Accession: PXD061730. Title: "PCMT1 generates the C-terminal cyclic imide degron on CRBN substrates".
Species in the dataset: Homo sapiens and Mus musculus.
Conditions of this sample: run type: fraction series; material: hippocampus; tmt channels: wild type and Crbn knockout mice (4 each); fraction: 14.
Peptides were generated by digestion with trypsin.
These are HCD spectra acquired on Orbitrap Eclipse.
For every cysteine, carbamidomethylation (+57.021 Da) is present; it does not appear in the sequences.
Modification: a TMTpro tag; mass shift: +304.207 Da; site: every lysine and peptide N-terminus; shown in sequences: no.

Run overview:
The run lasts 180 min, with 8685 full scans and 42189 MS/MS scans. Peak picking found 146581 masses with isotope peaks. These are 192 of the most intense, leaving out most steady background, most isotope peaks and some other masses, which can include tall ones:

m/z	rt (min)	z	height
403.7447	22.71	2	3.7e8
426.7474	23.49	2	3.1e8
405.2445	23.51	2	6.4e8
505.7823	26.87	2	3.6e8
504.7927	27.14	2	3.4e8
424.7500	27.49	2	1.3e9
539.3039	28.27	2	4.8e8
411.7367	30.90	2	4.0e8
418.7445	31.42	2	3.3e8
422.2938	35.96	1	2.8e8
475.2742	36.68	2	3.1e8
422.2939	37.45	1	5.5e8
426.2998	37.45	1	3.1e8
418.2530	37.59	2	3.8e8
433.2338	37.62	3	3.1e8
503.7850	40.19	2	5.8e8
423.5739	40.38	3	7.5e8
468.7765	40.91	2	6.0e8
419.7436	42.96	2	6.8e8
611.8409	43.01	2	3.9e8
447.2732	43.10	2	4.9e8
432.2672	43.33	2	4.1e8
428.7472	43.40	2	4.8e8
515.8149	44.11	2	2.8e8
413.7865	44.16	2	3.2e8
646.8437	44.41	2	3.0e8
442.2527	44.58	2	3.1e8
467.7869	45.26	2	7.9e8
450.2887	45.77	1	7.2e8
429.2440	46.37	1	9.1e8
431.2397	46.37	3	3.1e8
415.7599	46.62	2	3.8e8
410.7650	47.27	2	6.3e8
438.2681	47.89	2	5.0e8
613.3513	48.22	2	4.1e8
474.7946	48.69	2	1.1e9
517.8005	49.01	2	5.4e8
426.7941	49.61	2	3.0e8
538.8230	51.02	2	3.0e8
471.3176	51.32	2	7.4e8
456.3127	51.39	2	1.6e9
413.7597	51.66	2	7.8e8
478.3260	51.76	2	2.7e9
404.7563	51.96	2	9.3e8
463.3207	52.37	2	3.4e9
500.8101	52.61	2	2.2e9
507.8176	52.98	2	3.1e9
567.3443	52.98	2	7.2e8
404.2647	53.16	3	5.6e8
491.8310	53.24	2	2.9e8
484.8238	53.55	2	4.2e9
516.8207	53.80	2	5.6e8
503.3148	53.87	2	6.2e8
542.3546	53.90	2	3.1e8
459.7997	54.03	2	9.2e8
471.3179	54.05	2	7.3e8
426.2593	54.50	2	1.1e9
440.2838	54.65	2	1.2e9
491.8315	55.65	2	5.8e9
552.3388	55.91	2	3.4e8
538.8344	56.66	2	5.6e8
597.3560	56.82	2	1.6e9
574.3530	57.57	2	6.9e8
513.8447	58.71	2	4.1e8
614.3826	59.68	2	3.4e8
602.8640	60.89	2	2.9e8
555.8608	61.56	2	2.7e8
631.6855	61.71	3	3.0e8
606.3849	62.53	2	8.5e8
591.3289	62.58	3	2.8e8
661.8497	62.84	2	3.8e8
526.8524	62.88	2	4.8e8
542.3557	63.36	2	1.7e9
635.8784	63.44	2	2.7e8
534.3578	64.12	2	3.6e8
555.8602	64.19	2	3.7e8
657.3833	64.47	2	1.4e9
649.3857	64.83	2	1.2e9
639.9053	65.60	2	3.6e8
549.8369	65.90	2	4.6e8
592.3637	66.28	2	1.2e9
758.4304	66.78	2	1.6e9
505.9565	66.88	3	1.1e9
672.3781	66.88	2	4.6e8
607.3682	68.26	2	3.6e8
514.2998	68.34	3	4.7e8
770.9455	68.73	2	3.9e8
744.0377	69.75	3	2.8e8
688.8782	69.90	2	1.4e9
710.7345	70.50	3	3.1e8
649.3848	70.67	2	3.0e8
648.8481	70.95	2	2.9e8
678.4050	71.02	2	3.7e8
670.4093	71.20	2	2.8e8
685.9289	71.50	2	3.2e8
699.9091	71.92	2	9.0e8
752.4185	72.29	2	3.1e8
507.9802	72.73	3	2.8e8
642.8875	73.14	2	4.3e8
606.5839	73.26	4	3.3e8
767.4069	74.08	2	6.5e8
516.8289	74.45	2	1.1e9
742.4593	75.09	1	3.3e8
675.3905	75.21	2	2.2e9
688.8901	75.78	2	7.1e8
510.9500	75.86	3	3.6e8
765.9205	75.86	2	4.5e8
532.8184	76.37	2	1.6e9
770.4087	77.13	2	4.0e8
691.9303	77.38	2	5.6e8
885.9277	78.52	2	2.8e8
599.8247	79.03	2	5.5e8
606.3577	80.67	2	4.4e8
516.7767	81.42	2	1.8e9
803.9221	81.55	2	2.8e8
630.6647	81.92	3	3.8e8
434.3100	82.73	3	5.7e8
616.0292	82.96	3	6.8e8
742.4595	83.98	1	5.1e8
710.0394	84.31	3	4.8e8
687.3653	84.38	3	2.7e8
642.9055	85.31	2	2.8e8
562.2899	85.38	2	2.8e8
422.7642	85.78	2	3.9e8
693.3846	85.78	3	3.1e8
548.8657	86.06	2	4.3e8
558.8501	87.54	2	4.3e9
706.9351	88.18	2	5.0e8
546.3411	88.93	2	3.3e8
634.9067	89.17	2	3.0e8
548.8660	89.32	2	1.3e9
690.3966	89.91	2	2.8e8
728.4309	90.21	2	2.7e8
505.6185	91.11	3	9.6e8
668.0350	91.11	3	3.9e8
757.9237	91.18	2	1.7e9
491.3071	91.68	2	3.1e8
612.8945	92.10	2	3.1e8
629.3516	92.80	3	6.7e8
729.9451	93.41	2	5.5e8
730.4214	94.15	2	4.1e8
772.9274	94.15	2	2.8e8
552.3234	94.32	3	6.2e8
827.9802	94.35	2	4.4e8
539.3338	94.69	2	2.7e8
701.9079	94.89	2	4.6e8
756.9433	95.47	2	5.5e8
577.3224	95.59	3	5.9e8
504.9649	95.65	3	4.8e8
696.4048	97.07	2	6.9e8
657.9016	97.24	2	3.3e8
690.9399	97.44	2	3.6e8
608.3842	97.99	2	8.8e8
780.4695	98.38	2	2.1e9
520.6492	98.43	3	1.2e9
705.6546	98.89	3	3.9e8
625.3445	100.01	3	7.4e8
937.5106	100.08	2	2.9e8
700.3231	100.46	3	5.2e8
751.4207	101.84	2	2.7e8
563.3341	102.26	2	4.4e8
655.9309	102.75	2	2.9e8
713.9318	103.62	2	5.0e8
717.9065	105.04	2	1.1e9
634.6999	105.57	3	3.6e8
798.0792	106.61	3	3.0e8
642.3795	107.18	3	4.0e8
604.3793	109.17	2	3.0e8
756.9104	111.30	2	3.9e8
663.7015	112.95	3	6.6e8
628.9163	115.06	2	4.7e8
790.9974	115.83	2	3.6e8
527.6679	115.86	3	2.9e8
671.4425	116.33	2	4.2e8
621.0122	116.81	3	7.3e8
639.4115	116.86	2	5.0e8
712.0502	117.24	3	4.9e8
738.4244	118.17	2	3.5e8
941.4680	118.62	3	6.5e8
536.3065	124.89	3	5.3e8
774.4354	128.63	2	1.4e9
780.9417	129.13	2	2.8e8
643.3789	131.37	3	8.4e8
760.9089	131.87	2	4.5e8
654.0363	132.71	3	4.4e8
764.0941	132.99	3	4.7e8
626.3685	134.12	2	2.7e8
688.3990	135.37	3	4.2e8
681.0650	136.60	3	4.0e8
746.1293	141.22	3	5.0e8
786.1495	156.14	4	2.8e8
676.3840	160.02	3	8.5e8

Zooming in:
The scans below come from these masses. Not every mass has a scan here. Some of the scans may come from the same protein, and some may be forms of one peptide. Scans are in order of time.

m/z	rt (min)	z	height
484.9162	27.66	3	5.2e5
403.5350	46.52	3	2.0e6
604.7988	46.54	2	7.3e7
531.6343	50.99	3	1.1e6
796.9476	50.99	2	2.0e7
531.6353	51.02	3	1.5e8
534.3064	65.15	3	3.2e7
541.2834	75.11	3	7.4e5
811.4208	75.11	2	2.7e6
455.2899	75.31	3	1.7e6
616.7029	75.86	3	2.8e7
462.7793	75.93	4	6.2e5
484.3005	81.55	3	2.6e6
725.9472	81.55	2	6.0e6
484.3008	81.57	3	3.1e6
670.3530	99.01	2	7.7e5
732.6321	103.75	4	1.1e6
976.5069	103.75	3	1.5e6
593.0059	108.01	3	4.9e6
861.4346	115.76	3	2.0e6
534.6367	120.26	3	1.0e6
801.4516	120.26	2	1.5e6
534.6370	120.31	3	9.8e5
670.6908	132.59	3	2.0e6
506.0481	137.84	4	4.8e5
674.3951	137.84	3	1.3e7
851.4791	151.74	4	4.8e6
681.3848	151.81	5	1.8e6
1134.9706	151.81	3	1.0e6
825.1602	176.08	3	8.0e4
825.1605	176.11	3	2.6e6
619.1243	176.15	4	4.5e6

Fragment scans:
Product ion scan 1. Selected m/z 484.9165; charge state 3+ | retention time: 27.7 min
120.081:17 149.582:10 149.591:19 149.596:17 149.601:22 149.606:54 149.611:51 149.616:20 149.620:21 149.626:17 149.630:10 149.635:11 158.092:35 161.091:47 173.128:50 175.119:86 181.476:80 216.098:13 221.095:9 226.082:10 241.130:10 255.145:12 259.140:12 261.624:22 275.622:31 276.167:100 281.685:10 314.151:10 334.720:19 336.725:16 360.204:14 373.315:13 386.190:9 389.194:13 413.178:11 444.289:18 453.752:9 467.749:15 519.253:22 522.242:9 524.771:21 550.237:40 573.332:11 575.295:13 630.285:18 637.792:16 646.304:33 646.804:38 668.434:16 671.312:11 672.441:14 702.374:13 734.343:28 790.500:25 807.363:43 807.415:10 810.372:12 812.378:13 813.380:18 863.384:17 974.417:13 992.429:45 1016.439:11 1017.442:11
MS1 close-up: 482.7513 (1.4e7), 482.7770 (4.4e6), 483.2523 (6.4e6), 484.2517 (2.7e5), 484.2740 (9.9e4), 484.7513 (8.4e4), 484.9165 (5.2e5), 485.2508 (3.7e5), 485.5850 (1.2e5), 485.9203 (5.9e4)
Proposed peptide: REESQNETR
Certainty: 99%
Also possible: n/a
Protein: Liprin-alpha 1 (Ppfia1, B8QI33)
Peak identities:
y1	175.119
y2	276.167
y4	519.253
y6	734.343
y7	863.384
y8	992.429
b3^2	360.204
b5^2	467.749
b6^2	524.771
y1-NH3	158.092
y2-NH3	259.140
y5-NH3	630.285
y8-H2O	974.417
b2-NH3	573.332
b3-NH3	702.374

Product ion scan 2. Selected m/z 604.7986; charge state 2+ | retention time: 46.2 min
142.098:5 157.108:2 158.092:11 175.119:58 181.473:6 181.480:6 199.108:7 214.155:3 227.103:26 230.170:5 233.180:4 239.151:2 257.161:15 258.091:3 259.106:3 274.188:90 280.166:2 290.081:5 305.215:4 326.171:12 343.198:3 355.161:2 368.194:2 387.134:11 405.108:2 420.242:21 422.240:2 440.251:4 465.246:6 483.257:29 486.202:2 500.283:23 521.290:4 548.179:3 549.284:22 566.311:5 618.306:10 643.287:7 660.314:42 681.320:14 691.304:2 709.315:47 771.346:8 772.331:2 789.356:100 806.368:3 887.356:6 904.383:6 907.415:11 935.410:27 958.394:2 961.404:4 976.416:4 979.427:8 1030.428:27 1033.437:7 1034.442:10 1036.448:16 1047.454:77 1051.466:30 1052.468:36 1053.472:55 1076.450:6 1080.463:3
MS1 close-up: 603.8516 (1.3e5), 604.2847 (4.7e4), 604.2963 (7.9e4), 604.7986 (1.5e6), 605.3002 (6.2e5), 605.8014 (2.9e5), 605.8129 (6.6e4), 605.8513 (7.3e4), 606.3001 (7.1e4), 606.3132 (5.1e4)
Proposed peptide: DECPEVR
Certainty: 99%
Also possible: n/a
Protein: Serine/threonine-protein phosphatase 2A 65 kDa regulatory subunit A alpha isoform (Ppp2r1a, Q76MZ3) (or a close relative)
Peak identities:
y1	175.119
y2	274.188
y4	500.283
y5	660.314
y6	789.356
b1	420.242
b2	549.284
b3	709.315
b4	806.368
b5	935.410
y1-H2O	157.108
y1-NH3	158.092
y2-NH3	257.161
y4-NH3	483.257
y5-NH3	643.287
y6-H2O	771.346
y6-NH3	772.331
b3-H2O	691.304
a2	521.290
a3	681.320
a5	907.415
PE-CO internal	199.108
PE internal	227.103
CP internal	258.091
EC internal	290.081
PEV internal	326.171
ECP internal	387.134
CPEV internal	486.202
cleaved tag	305.215

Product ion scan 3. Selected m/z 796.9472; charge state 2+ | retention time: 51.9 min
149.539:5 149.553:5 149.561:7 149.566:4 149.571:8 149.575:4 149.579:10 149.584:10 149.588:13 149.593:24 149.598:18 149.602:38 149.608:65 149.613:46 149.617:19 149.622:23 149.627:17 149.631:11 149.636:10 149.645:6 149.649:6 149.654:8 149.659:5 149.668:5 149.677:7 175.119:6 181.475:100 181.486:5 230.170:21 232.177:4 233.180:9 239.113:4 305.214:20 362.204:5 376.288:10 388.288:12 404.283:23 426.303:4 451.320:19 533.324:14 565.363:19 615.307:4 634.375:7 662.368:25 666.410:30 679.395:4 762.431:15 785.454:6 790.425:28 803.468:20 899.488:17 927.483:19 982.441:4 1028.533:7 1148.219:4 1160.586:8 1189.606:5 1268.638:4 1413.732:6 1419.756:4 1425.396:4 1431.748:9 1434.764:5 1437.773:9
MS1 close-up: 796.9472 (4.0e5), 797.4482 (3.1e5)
Proposed peptide: VEEQHTNK
Certainty: 99%
Also possible: n/a
Protein: Acyl-coenzyme A thioesterase 13 (Acot13, Q9CQR4)
Peak identities:
y1	451.320
y2	565.363
y3	666.410
y4	803.468
y7	1189.606
b1	404.283
b2	533.324
b3	662.368
b4	790.425
b5	927.483
b6	1028.533
y4-H2O	785.454
a1	376.288
a3	634.375
a4	762.431
a5	899.488
cleaved tag	305.214

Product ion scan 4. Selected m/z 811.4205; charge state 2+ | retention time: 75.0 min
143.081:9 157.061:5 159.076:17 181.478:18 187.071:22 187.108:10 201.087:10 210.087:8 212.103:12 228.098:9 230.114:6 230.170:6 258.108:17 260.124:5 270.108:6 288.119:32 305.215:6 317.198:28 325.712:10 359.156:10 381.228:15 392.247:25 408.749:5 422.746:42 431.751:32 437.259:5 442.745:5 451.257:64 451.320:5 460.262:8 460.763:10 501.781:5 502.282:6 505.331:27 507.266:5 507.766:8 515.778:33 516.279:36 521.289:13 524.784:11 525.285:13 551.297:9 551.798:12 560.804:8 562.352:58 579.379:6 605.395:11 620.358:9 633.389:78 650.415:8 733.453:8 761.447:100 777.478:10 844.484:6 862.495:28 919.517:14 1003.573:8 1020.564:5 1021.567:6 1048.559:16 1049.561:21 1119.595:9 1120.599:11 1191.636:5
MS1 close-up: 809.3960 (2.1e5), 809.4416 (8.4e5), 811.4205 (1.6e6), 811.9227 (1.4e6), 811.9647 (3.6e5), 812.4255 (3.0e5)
Proposed peptide: SLGAQTGEAAASSAP
Certainty: 99%
Also possible: n/a
Protein: Copine-7 (Cpne7, Q0VE82)
Peak identities:
y2	187.108
b1	392.247
b2	505.331
b3	562.352
b4	633.389
b5	761.447
b6	862.495
b7	919.517
b8	1048.559
b9	1119.595
b6-H2O	844.484
a4	605.395
a5	733.453
a8	1020.564
AAS-H2O internal	212.103
AAS internal	230.114
GEA internal	258.108
TGE-H2O internal	270.108
TGE internal	288.119
TGEA internal	359.156
cleaved tag	305.215
a8 isotope	1021.567
b8 isotope	1049.561
b9 isotope	1120.599

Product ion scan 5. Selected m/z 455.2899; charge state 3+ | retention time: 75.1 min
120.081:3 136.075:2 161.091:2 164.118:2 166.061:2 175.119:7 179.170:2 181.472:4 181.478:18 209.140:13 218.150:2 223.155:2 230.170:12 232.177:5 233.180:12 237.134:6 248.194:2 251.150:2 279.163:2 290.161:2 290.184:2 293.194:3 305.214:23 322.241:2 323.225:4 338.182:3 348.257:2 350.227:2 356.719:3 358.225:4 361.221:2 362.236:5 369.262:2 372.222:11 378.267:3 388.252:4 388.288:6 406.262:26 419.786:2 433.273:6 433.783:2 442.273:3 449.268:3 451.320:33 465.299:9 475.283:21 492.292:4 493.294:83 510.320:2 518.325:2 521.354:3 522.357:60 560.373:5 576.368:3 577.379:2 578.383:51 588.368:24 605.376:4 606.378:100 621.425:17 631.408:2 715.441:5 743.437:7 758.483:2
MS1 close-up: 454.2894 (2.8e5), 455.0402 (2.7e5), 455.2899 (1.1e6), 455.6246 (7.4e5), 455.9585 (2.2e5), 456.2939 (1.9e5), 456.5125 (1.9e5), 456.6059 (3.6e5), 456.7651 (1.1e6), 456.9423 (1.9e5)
Proposed peptide: TSLHVAK
Certainty: 99%
Also possible: n/a
Protein: A-kinase anchor protein 8 (Akap8, Q9DBR0)
Peak identities:
y1	451.320
y2	522.357
y3	621.425
y4	758.483
b1	406.262
b2	493.294
b3	606.378
b4	743.437
b4^2	372.222
b2-H2O	475.283
b3-H2O	588.368
a1	378.267
a2	465.299
a3	578.383
a4	715.441
HV-CO internal	209.140
LH-CO internal	223.155
HV internal	237.134
LH internal	251.150
SLH internal	338.182
cleaved tag	305.214

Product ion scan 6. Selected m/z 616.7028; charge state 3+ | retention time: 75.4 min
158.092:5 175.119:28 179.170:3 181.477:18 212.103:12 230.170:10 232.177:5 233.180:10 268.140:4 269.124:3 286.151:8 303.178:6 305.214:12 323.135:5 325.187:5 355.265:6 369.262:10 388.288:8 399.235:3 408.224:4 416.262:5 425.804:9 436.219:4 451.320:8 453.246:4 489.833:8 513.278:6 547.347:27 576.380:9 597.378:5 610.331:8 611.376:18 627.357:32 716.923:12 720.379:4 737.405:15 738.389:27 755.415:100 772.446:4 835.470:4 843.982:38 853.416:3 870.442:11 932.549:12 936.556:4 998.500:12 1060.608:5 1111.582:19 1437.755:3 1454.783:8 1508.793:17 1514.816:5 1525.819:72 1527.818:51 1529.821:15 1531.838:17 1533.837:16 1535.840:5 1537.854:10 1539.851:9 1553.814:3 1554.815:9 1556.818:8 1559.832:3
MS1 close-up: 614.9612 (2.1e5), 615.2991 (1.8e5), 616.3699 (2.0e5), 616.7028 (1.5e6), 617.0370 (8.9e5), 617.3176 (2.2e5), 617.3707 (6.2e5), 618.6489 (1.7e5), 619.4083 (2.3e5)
Proposed peptide: KLQDQPNIQR
Certainty: 99%
Also possible: n/a
Protein: Pregnancy zone protein (Pzp, Q61838)
Peak identities:
y1	175.119
y2	303.178
y3	416.262
y5	627.357
y6	755.415
y7	870.442
y8	998.500
y9	1111.582
b1^2	369.262
b2^2	425.804
b3^2	489.833
b4^2	547.347
b5^2	611.376
b7^2	716.923
y1-NH3	158.092
y2-NH3	286.151
y3-NH3	399.235
y4-NH3	513.278
y5-NH3	610.331
y6-NH3	738.389
y7-NH3	853.416
PN internal	212.103
PNI internal	325.187
QPNI internal	453.246
cleaved tag	305.214

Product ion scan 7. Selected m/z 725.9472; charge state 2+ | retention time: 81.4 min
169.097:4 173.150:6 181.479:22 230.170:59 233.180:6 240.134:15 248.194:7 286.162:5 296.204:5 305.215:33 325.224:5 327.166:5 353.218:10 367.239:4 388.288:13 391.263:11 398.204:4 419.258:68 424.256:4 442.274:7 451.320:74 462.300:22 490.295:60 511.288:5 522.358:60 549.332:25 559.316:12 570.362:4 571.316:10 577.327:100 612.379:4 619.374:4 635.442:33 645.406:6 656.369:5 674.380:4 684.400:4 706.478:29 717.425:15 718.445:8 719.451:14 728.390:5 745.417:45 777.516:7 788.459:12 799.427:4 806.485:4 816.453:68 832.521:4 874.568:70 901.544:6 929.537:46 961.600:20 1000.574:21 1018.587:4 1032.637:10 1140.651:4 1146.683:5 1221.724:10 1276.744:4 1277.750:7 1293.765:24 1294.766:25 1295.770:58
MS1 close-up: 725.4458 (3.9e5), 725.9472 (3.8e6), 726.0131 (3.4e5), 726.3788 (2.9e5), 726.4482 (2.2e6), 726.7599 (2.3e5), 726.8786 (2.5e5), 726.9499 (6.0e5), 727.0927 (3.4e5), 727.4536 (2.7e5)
Proposed peptide: NASPAALAK
Certainty: 99%
Also possible: n/a
Protein: Copine-7 (Cpne7, Q0VE82)
Peak identities:
y1	451.320
y2	522.358
y3	635.442
y4	706.478
y5	777.516
y6	874.568
y7	961.600
y8	1032.637
b1	419.258
b2	490.295
b3	577.327
b4	674.380
b5	745.417
b6	816.453
b7	929.537
b8	1000.574
b3-H2O	559.316
b4-H2O	656.369
b5-NH3	728.390
b6-NH3	799.427
a1	391.263
a2	462.300
a3	549.332
a5	717.425
a6	788.459
a7	901.544
PA internal	169.097
PAA internal	240.134
ASPA internal	327.166
PAAL internal	353.218
PAALA internal	424.256
cleaved tag	305.215

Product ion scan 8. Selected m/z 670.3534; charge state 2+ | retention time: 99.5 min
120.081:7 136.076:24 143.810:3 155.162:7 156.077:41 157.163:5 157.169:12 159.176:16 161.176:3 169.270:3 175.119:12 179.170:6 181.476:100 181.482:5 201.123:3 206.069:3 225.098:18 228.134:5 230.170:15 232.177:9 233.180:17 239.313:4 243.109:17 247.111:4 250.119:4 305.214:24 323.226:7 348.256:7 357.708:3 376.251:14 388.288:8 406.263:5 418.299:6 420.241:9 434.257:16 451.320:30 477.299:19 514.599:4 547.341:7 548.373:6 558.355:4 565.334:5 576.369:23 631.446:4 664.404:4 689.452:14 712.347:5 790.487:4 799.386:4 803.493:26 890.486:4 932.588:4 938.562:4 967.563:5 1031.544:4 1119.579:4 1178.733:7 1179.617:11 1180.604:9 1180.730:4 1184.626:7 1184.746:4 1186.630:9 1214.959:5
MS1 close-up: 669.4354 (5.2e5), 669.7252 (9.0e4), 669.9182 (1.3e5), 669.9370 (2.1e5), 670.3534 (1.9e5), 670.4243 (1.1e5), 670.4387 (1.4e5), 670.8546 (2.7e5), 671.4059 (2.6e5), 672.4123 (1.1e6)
Proposed peptide: ATVLNYMSH
Certainty: 99%
Also possible: n/a
Protein: Pregnancy zone protein (Pzp, Q61838)
Peak identities:
y1	156.077
y2	243.109
b1	376.251
b2	477.299
b3	576.369
b4	689.452
b5	803.493
b8	1184.626
y2-H2O	225.098
b3-H2O	558.355
a1	348.256
a3	548.373
imm Y	136.076
cleaved tag	305.214

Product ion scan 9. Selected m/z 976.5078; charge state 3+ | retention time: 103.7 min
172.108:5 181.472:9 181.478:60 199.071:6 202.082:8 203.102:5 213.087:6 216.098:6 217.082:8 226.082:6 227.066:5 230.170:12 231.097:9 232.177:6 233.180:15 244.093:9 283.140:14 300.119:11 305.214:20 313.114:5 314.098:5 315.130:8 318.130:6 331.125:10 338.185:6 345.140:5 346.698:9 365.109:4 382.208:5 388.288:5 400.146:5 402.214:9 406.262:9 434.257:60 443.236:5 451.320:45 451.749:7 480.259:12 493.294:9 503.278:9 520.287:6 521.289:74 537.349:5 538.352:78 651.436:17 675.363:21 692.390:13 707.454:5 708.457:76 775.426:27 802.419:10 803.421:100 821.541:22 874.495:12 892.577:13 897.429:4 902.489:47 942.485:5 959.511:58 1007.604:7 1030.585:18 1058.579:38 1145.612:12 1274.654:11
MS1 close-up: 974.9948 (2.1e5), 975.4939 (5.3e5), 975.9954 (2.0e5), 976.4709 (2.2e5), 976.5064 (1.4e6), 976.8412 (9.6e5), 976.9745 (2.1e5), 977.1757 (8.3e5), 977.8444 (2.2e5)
Proposed peptide: ESPGQVGVSETENSSQDALGLSK
Certainty: 99%
Also possible: n/a
Protein: Liprin-alpha 1 (Ppfia1, B8QI33)
Peak identities:
y1	451.320
y2	538.352
y3	651.436
y4	708.457
y5	821.541
y6	892.577
y7	1007.604
b1	434.257
b2	521.289
b4	675.363
b5	803.421
b6	902.489
b7	959.511
b8	1058.579
b9	1145.612
b10	1274.654
b2-H2O	503.278
b7-NH3	942.485
a1	406.262
a2	493.294
a5	775.426
a6	874.495
a8	1030.585
SE-H2O internal	199.071
NS internal	202.082
ET-CO internal	203.102
ET-H2O internal	213.087
SQ internal	216.098
SE internal	217.082
EN-H2O internal	226.082
ET internal	231.097
EN internal	244.093
PGQ internal	283.140
SET-H2O internal	300.119
ENS-H2O internal	313.114
QDA internal	315.130
SET internal	318.130
ENS internal	331.125
TEN internal	345.140
PGQV internal	382.208
cleaved tag	305.214

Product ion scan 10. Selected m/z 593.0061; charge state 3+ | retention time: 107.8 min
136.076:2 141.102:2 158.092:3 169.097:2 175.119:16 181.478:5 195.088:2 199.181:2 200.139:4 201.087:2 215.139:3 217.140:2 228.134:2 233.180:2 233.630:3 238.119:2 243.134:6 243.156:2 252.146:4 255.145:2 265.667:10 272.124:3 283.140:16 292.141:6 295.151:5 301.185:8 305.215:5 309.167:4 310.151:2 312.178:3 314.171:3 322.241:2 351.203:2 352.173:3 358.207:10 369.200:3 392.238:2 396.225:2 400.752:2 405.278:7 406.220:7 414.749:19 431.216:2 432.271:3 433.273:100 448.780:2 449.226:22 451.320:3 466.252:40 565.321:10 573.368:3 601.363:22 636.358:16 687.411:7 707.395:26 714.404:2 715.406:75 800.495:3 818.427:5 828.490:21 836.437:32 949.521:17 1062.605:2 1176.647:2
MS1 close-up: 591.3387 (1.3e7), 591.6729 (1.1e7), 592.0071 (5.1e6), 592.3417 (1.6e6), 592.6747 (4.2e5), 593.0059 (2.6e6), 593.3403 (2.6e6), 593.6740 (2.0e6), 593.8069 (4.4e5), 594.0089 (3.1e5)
Proposed peptide: QPANILEAAVPGHR
Certainty: 99%
Also possible: n/a
Protein: Sodium- and chloride-dependent glycine transporter 2 (Slc6a5, Q761V0)
Peak identities:
y1	175.119
y2	312.178
y3	369.200
y4	466.252
y4^2	233.630
y5	565.321
y6	636.358
y7	707.395
y8	836.437
y9	949.521
y10	1062.605
y11	1176.647
b1	433.273
b3	601.363
b4	715.406
b5	828.490
y1-NH3	158.092
y2-NH3	295.151
y3-NH3	352.173
y4-NH3	449.226
y8-H2O	818.427
a1	405.278
a3	573.368
a4	687.411
a5	800.495
PA-CO internal	141.102
PA internal	169.097
GH internal	195.088
NI-CO internal	200.139
EA internal	201.087
LE-CO internal	215.139
NI internal	228.134
LE internal	243.134
EAA internal	272.124
PAN internal	283.140
PGH internal	292.141
LEA internal	314.171
PANI internal	396.225
cleaved tag	305.215

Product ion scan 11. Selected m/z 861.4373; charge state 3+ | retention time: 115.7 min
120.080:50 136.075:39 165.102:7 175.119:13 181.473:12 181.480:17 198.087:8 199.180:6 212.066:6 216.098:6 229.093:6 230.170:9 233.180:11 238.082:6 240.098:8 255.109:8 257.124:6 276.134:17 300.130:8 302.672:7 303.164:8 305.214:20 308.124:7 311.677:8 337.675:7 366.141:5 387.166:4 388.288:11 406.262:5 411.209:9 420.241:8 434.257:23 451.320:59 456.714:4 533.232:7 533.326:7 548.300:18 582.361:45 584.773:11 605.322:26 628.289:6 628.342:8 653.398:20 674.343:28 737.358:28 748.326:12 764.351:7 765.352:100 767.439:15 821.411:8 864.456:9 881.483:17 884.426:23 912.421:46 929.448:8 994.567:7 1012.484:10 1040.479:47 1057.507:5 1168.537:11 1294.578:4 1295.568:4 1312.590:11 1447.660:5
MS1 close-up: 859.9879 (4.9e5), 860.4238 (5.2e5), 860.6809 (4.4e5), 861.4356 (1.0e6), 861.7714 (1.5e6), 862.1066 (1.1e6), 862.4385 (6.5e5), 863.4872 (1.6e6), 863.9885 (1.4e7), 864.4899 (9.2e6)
Proposed peptide: ENGCFQQSGYLLNNAMK
Certainty: 99%
Also possible: n/a
Protein: Pregnancy zone protein (Pzp, Q61838)
Peak identities:
y1	451.320
y2	582.361
y3	653.398
y4	767.439
y5	881.483
y6	994.567
b1	434.257
b2	548.300
b3	605.322
b4	765.352
b5	912.421
b6	1040.479
b7	1168.537
b9	1312.590
y5-NH3	864.456
b4-NH3	748.326
b9-H2O	1294.578
b9-NH3	1295.568
a1	406.262
a4	737.358
a5	884.426
a6	1012.484
QS-H2O internal	198.087
QS internal	216.098
NN internal	229.093
QQ internal	257.124
FQ internal	276.134
NNA internal	300.130
SGY internal	308.124
imm F	120.080
imm Y	136.075
cleaved tag	305.214

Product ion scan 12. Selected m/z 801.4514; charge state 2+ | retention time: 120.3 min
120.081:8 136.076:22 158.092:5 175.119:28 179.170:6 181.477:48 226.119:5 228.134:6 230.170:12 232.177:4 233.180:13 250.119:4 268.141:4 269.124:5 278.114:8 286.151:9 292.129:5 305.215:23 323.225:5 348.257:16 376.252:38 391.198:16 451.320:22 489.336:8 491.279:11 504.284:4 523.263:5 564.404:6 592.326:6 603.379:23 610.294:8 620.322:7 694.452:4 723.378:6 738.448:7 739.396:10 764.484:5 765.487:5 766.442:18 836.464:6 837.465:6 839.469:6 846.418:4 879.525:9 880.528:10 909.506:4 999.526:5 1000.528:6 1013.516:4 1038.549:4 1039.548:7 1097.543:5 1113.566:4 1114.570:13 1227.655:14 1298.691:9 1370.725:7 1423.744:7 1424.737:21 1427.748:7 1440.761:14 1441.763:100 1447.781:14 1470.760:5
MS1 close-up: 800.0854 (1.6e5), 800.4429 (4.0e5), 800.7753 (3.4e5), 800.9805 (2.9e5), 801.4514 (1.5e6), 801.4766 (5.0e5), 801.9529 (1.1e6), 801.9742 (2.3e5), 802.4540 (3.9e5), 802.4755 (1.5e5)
Proposed peptide: AINYLISGYQR
Certainty: 99%
Also possible: n/a
Protein: Pregnancy zone protein (Pzp, Q61838)
Peak identities:
y1	175.119
y4	523.263
y5	610.294
y6	723.378
y7	836.464
y8	999.526
y9	1113.566
b1	376.252
b2	489.336
b3	603.379
b4	766.442
b5	879.525
y1-NH3	158.092
y2-NH3	286.151
a1	348.257
a4	738.448
INY internal	391.198
INYL internal	504.284
imm Y	136.076
cleaved tag	305.215
y7 isotope	837.465
b5 isotope	880.528
y8 isotope	1000.528

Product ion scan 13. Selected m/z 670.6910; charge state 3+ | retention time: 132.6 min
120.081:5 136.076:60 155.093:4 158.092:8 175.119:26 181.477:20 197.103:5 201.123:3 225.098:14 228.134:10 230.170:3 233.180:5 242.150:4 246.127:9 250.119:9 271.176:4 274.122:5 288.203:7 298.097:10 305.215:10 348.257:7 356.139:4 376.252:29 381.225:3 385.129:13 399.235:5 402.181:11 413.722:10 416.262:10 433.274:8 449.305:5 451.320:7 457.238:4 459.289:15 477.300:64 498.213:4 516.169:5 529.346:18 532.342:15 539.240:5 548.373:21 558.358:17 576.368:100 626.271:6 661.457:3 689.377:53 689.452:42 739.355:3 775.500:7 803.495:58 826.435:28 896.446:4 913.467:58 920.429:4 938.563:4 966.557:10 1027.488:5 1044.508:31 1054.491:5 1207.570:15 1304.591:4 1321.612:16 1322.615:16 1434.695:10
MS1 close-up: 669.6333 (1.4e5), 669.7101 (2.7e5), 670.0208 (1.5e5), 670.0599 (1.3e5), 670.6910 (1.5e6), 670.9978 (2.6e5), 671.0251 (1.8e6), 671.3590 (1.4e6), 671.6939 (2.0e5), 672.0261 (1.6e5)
Relative to scan 8, this peptide measures about 670.36 Da heavier. The peaks in common include that scan's b1, b2, b3, b4 and b5. Moved by the same mass: scan 8's y1 to 826.435 (y6 here), y2 to 913.467 (y7 here).
Proposed peptide: ATVLNYMSHCIQIR
Certainty: 99%
Also possible: n/a
Protein: Pregnancy zone protein (Pzp, Q61838)
Peak identities:
y1	175.119
y2	288.203
y3	416.262
y4	529.346
y5	689.377
y6	826.435
y6^2	413.722
y7	913.467
y7^2	457.238
y8	1044.508
y9	1207.570
y10	1321.612
y11	1434.695
b1	376.252
b2	477.300
b3	576.368
b4	689.452
b5	803.495
b6	966.557
y1-NH3	158.092
y2-NH3	271.176
y3-NH3	399.235
y7-NH3	896.446
y8-NH3	1027.488
y10-NH3	1304.591
b2-H2O	459.289
b3-H2O	558.358
a1	348.257
a2	449.305
a3	548.373
a4	661.457
a5	775.500
a6	938.563
SH-CO internal	197.103
TV internal	201.123
SH internal	225.098
LN internal	228.134
IQ internal	242.150
CI-CO internal	246.127
CI internal	274.122
HC internal	298.097
MSH internal	356.139
SHC internal	385.129
CIQ internal	402.181
SHCI internal	498.213
MSHC internal	516.169
HCIQ internal	539.240
imm Y	136.076
cleaved tag	305.215
y10 isotope	1322.615

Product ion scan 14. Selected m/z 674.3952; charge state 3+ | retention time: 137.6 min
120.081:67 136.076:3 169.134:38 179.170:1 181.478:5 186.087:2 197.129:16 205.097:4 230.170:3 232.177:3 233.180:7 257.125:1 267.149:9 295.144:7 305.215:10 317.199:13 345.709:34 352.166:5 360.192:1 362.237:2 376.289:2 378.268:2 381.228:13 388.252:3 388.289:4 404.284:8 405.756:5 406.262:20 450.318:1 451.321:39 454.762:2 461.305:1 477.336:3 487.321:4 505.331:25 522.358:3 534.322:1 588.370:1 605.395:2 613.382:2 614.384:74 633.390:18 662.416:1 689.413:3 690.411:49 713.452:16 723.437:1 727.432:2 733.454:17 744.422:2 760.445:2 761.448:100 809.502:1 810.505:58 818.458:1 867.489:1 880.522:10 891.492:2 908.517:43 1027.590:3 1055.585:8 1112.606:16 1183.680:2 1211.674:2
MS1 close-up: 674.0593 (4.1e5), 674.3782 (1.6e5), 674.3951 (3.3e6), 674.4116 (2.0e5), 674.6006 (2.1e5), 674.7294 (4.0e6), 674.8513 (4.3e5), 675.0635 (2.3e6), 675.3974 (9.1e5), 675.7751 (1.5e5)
Proposed peptide: TVQGAFFGVPVYK
Certainty: 99%
Also possible: n/a
Protein: Pregnancy zone protein (Pzp, Q61838)
Peak identities:
y1	451.321
y2	614.384
y3	713.452
y4	810.505
y4^2	405.756
b1	406.262
b2	505.331
b3	633.390
b4	690.411
b5	761.448
b6	908.517
b7	1055.585
b8	1112.606
b9	1211.674
b2-H2O	487.321
b5-NH3	744.422
b6-NH3	891.492
a1	378.268
a2	477.336
a3	605.395
a4	662.416
a5	733.454
a6	880.522
a7	1027.590
a9	1183.680
VP-CO internal	169.134
QG internal	186.087
VP internal	197.129
FG internal	205.097
QGA internal	257.125
FF-CO internal	267.149
FF internal	295.144
FFG internal	352.166
PVY internal	360.192
imm F	120.081
imm Y	136.076
cleaved tag	305.215

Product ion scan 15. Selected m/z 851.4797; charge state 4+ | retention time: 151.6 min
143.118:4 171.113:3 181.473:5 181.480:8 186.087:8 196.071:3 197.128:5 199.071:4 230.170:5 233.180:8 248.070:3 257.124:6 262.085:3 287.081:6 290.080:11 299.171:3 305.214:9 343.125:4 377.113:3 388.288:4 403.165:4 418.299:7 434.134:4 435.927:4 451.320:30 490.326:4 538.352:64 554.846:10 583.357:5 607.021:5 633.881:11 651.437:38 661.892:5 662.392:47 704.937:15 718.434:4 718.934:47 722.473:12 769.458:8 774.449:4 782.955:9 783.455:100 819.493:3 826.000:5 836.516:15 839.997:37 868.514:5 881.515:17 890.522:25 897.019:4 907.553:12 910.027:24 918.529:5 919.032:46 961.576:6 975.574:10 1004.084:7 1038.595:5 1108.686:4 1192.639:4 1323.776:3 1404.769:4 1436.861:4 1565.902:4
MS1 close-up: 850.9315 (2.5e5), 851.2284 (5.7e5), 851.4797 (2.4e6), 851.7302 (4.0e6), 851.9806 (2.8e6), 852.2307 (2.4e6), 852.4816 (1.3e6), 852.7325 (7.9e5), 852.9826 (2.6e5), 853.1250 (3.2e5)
Proposed peptide: IKEEGTGIELTGIGSCEIANALSK
Certainty: 99%
Also possible: n/a
Protein: Pregnancy zone protein (Pzp, Q61838)
Peak identities:
y1	451.320
y2	538.352
y3	651.437
y4	722.473
y5	836.516
y6	907.553
b1	418.299
b3^2	490.326
b4	1108.686
b4^2	554.846
b5^2	583.357
b6^2	633.881
b7	1323.776
b7^2	662.392
b8	1436.861
b8^2	718.934
b9	1565.902
b9^2	783.455
b10^2	839.997
b11^2	890.522
b12^2	919.032
b13^2	975.574
b14^2	1004.084
y5-NH3	819.493
b9-H2O^2	774.449
b11-H2O^2	881.515
b12-H2O^2	910.027
b15-H2O^2	1038.595
GI-CO internal	143.118
GI internal	171.113
AN internal	186.087
SC internal	248.070
ANA internal	257.124
CE-CO internal	262.085
CE internal	290.080
IAN internal	299.171
SCE internal	377.113
CEI internal	403.165
GSCE internal	434.134
cleaved tag	305.214

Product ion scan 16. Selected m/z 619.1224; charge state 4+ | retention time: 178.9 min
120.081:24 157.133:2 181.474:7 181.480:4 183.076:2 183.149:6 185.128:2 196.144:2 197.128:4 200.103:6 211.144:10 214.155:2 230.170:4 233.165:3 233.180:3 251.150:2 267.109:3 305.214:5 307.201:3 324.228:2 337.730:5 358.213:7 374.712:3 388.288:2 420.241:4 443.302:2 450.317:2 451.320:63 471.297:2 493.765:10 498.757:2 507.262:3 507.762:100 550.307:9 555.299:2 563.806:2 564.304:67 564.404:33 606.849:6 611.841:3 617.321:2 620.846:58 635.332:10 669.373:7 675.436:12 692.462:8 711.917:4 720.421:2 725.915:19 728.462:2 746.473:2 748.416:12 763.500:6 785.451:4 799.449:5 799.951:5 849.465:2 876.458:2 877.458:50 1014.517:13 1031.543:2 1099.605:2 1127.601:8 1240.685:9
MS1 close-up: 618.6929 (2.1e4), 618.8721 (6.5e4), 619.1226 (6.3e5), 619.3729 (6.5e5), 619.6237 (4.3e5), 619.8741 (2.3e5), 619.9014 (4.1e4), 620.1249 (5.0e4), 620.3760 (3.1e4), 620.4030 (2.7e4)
Proposed peptide: DNTIEHLLPLFLAQLK
Certainty: 99%
Also possible: n/a
Protein: Serine/threonine-protein phosphatase 2A 65 kDa regulatory subunit A alpha isoform (Ppp2r1a, Q76MZ3)
Peak identities:
y1	451.320
y2	564.404
y3	692.462
y4	763.500
b1	420.241
b3	635.332
b4	748.416
b5	877.458
b6	1014.517
b6^2	507.762
b7	1127.601
b7^2	564.304
b8	1240.685
b8^2	620.846
b9^2	669.373
b10^2	725.915
b11^2	799.449
y3-NH3	675.436
y4-NH3	746.473
b3-H2O	617.321
b6-H2O^2	498.757
b7-H2O^2	555.299
b8-H2O^2	611.841
a4	720.421
a5	849.465
a7	1099.605
LA-CO internal	157.133
LP-CO internal	183.149
LA internal	185.128
AQ internal	200.103
LP internal	211.144
HL internal	251.150
EH internal	267.109
LLP internal	324.228
PLF internal	358.213
LPLF internal	471.297
imm F	120.081
cleaved tag	305.214
b11^2 isotope	799.951

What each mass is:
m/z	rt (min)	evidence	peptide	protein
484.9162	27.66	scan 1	REESQNETR	Ppfia1
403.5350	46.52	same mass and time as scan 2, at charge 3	DECPEVR	Ppp2r1a (or a close relative)
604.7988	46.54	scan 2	DECPEVR	Ppp2r1a (or a close relative)
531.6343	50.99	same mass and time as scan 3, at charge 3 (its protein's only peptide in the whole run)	VEEQHTNK	Acot13 (rests on one peptide)
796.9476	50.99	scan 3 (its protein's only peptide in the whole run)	VEEQHTNK	Acot13 (rests on one peptide)
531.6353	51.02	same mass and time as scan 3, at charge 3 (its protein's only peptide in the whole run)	VEEQHTNK	Acot13 (rests on one peptide)
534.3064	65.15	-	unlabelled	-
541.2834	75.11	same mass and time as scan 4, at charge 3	SLGAQTGEAAASSAP	Cpne7
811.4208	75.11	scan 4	SLGAQTGEAAASSAP	Cpne7
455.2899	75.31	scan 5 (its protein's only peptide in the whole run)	TSLHVAK	Akap8 (rests on one peptide)
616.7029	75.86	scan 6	KLQDQPNIQR	Pzp
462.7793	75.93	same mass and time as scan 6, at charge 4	KLQDQPNIQR	Pzp
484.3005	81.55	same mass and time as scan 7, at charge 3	NASPAALAK	Cpne7
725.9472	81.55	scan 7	NASPAALAK	Cpne7
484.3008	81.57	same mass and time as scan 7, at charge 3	NASPAALAK	Cpne7
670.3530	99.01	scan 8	ATVLNYMSH	Pzp
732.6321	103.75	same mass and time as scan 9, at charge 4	ESPGQVGVSETENSSQDALGLSK	Ppfia1
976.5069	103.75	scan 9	ESPGQVGVSETENSSQDALGLSK	Ppfia1
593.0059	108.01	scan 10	QPANILEAAVPGHR	Slc6a5
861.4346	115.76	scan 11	ENGCFQQSGYLLNNAMK	Pzp
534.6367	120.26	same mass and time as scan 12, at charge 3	AINYLISGYQR	Pzp
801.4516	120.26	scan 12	AINYLISGYQR	Pzp
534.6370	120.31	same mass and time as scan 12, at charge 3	AINYLISGYQR	Pzp
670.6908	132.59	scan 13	ATVLNYMSHCIQIR	Pzp
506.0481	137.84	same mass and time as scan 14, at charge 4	TVQGAFFGVPVYK	Pzp
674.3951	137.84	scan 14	TVQGAFFGVPVYK	Pzp
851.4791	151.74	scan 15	IKEEGTGIELTGIGSCEIANALSK	Pzp
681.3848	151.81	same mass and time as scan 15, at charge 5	IKEEGTGIELTGIGSCEIANALSK	Pzp
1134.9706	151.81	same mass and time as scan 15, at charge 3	IKEEGTGIELTGIGSCEIANALSK	Pzp
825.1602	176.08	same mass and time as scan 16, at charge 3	DNTIEHLLPLFLAQLK	Ppp2r1a
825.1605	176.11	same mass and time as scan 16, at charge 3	DNTIEHLLPLFLAQLK	Ppp2r1a
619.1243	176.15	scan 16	DNTIEHLLPLFLAQLK	Ppp2r1a

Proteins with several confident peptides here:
- Scans 1 and 9: 2 peptides of Liprin-alpha 1 (Ppfia1, B8QI33). These scans cover residues 859-881 and 1103-1111 of its 1267 residues.
- Scans 2 and 16: 2 peptides of Serine/threonine-protein phosphatase 2A 65 kDa regulatory subunit A alpha isoform (Ppp2r1a, Q76MZ3). These scans cover residues 359-381 of its 589 residues. 1 of the peptides could also come from a close relative.
- Scans 4 and 7: 2 peptides of Copine-7 (Cpne7, Q0VE82). These scans cover residues 512-520 and 543-557 of its 557 residues.
- Scans 6, 8, 11, 12, 13, 14 and 15: 7 peptides of Pregnancy zone protein (Pzp, Q61838). These scans cover residues 325-348, 625-637, 824-837, 1016-1026, 1089-1105 and 1417-1426 of its 1495 residues.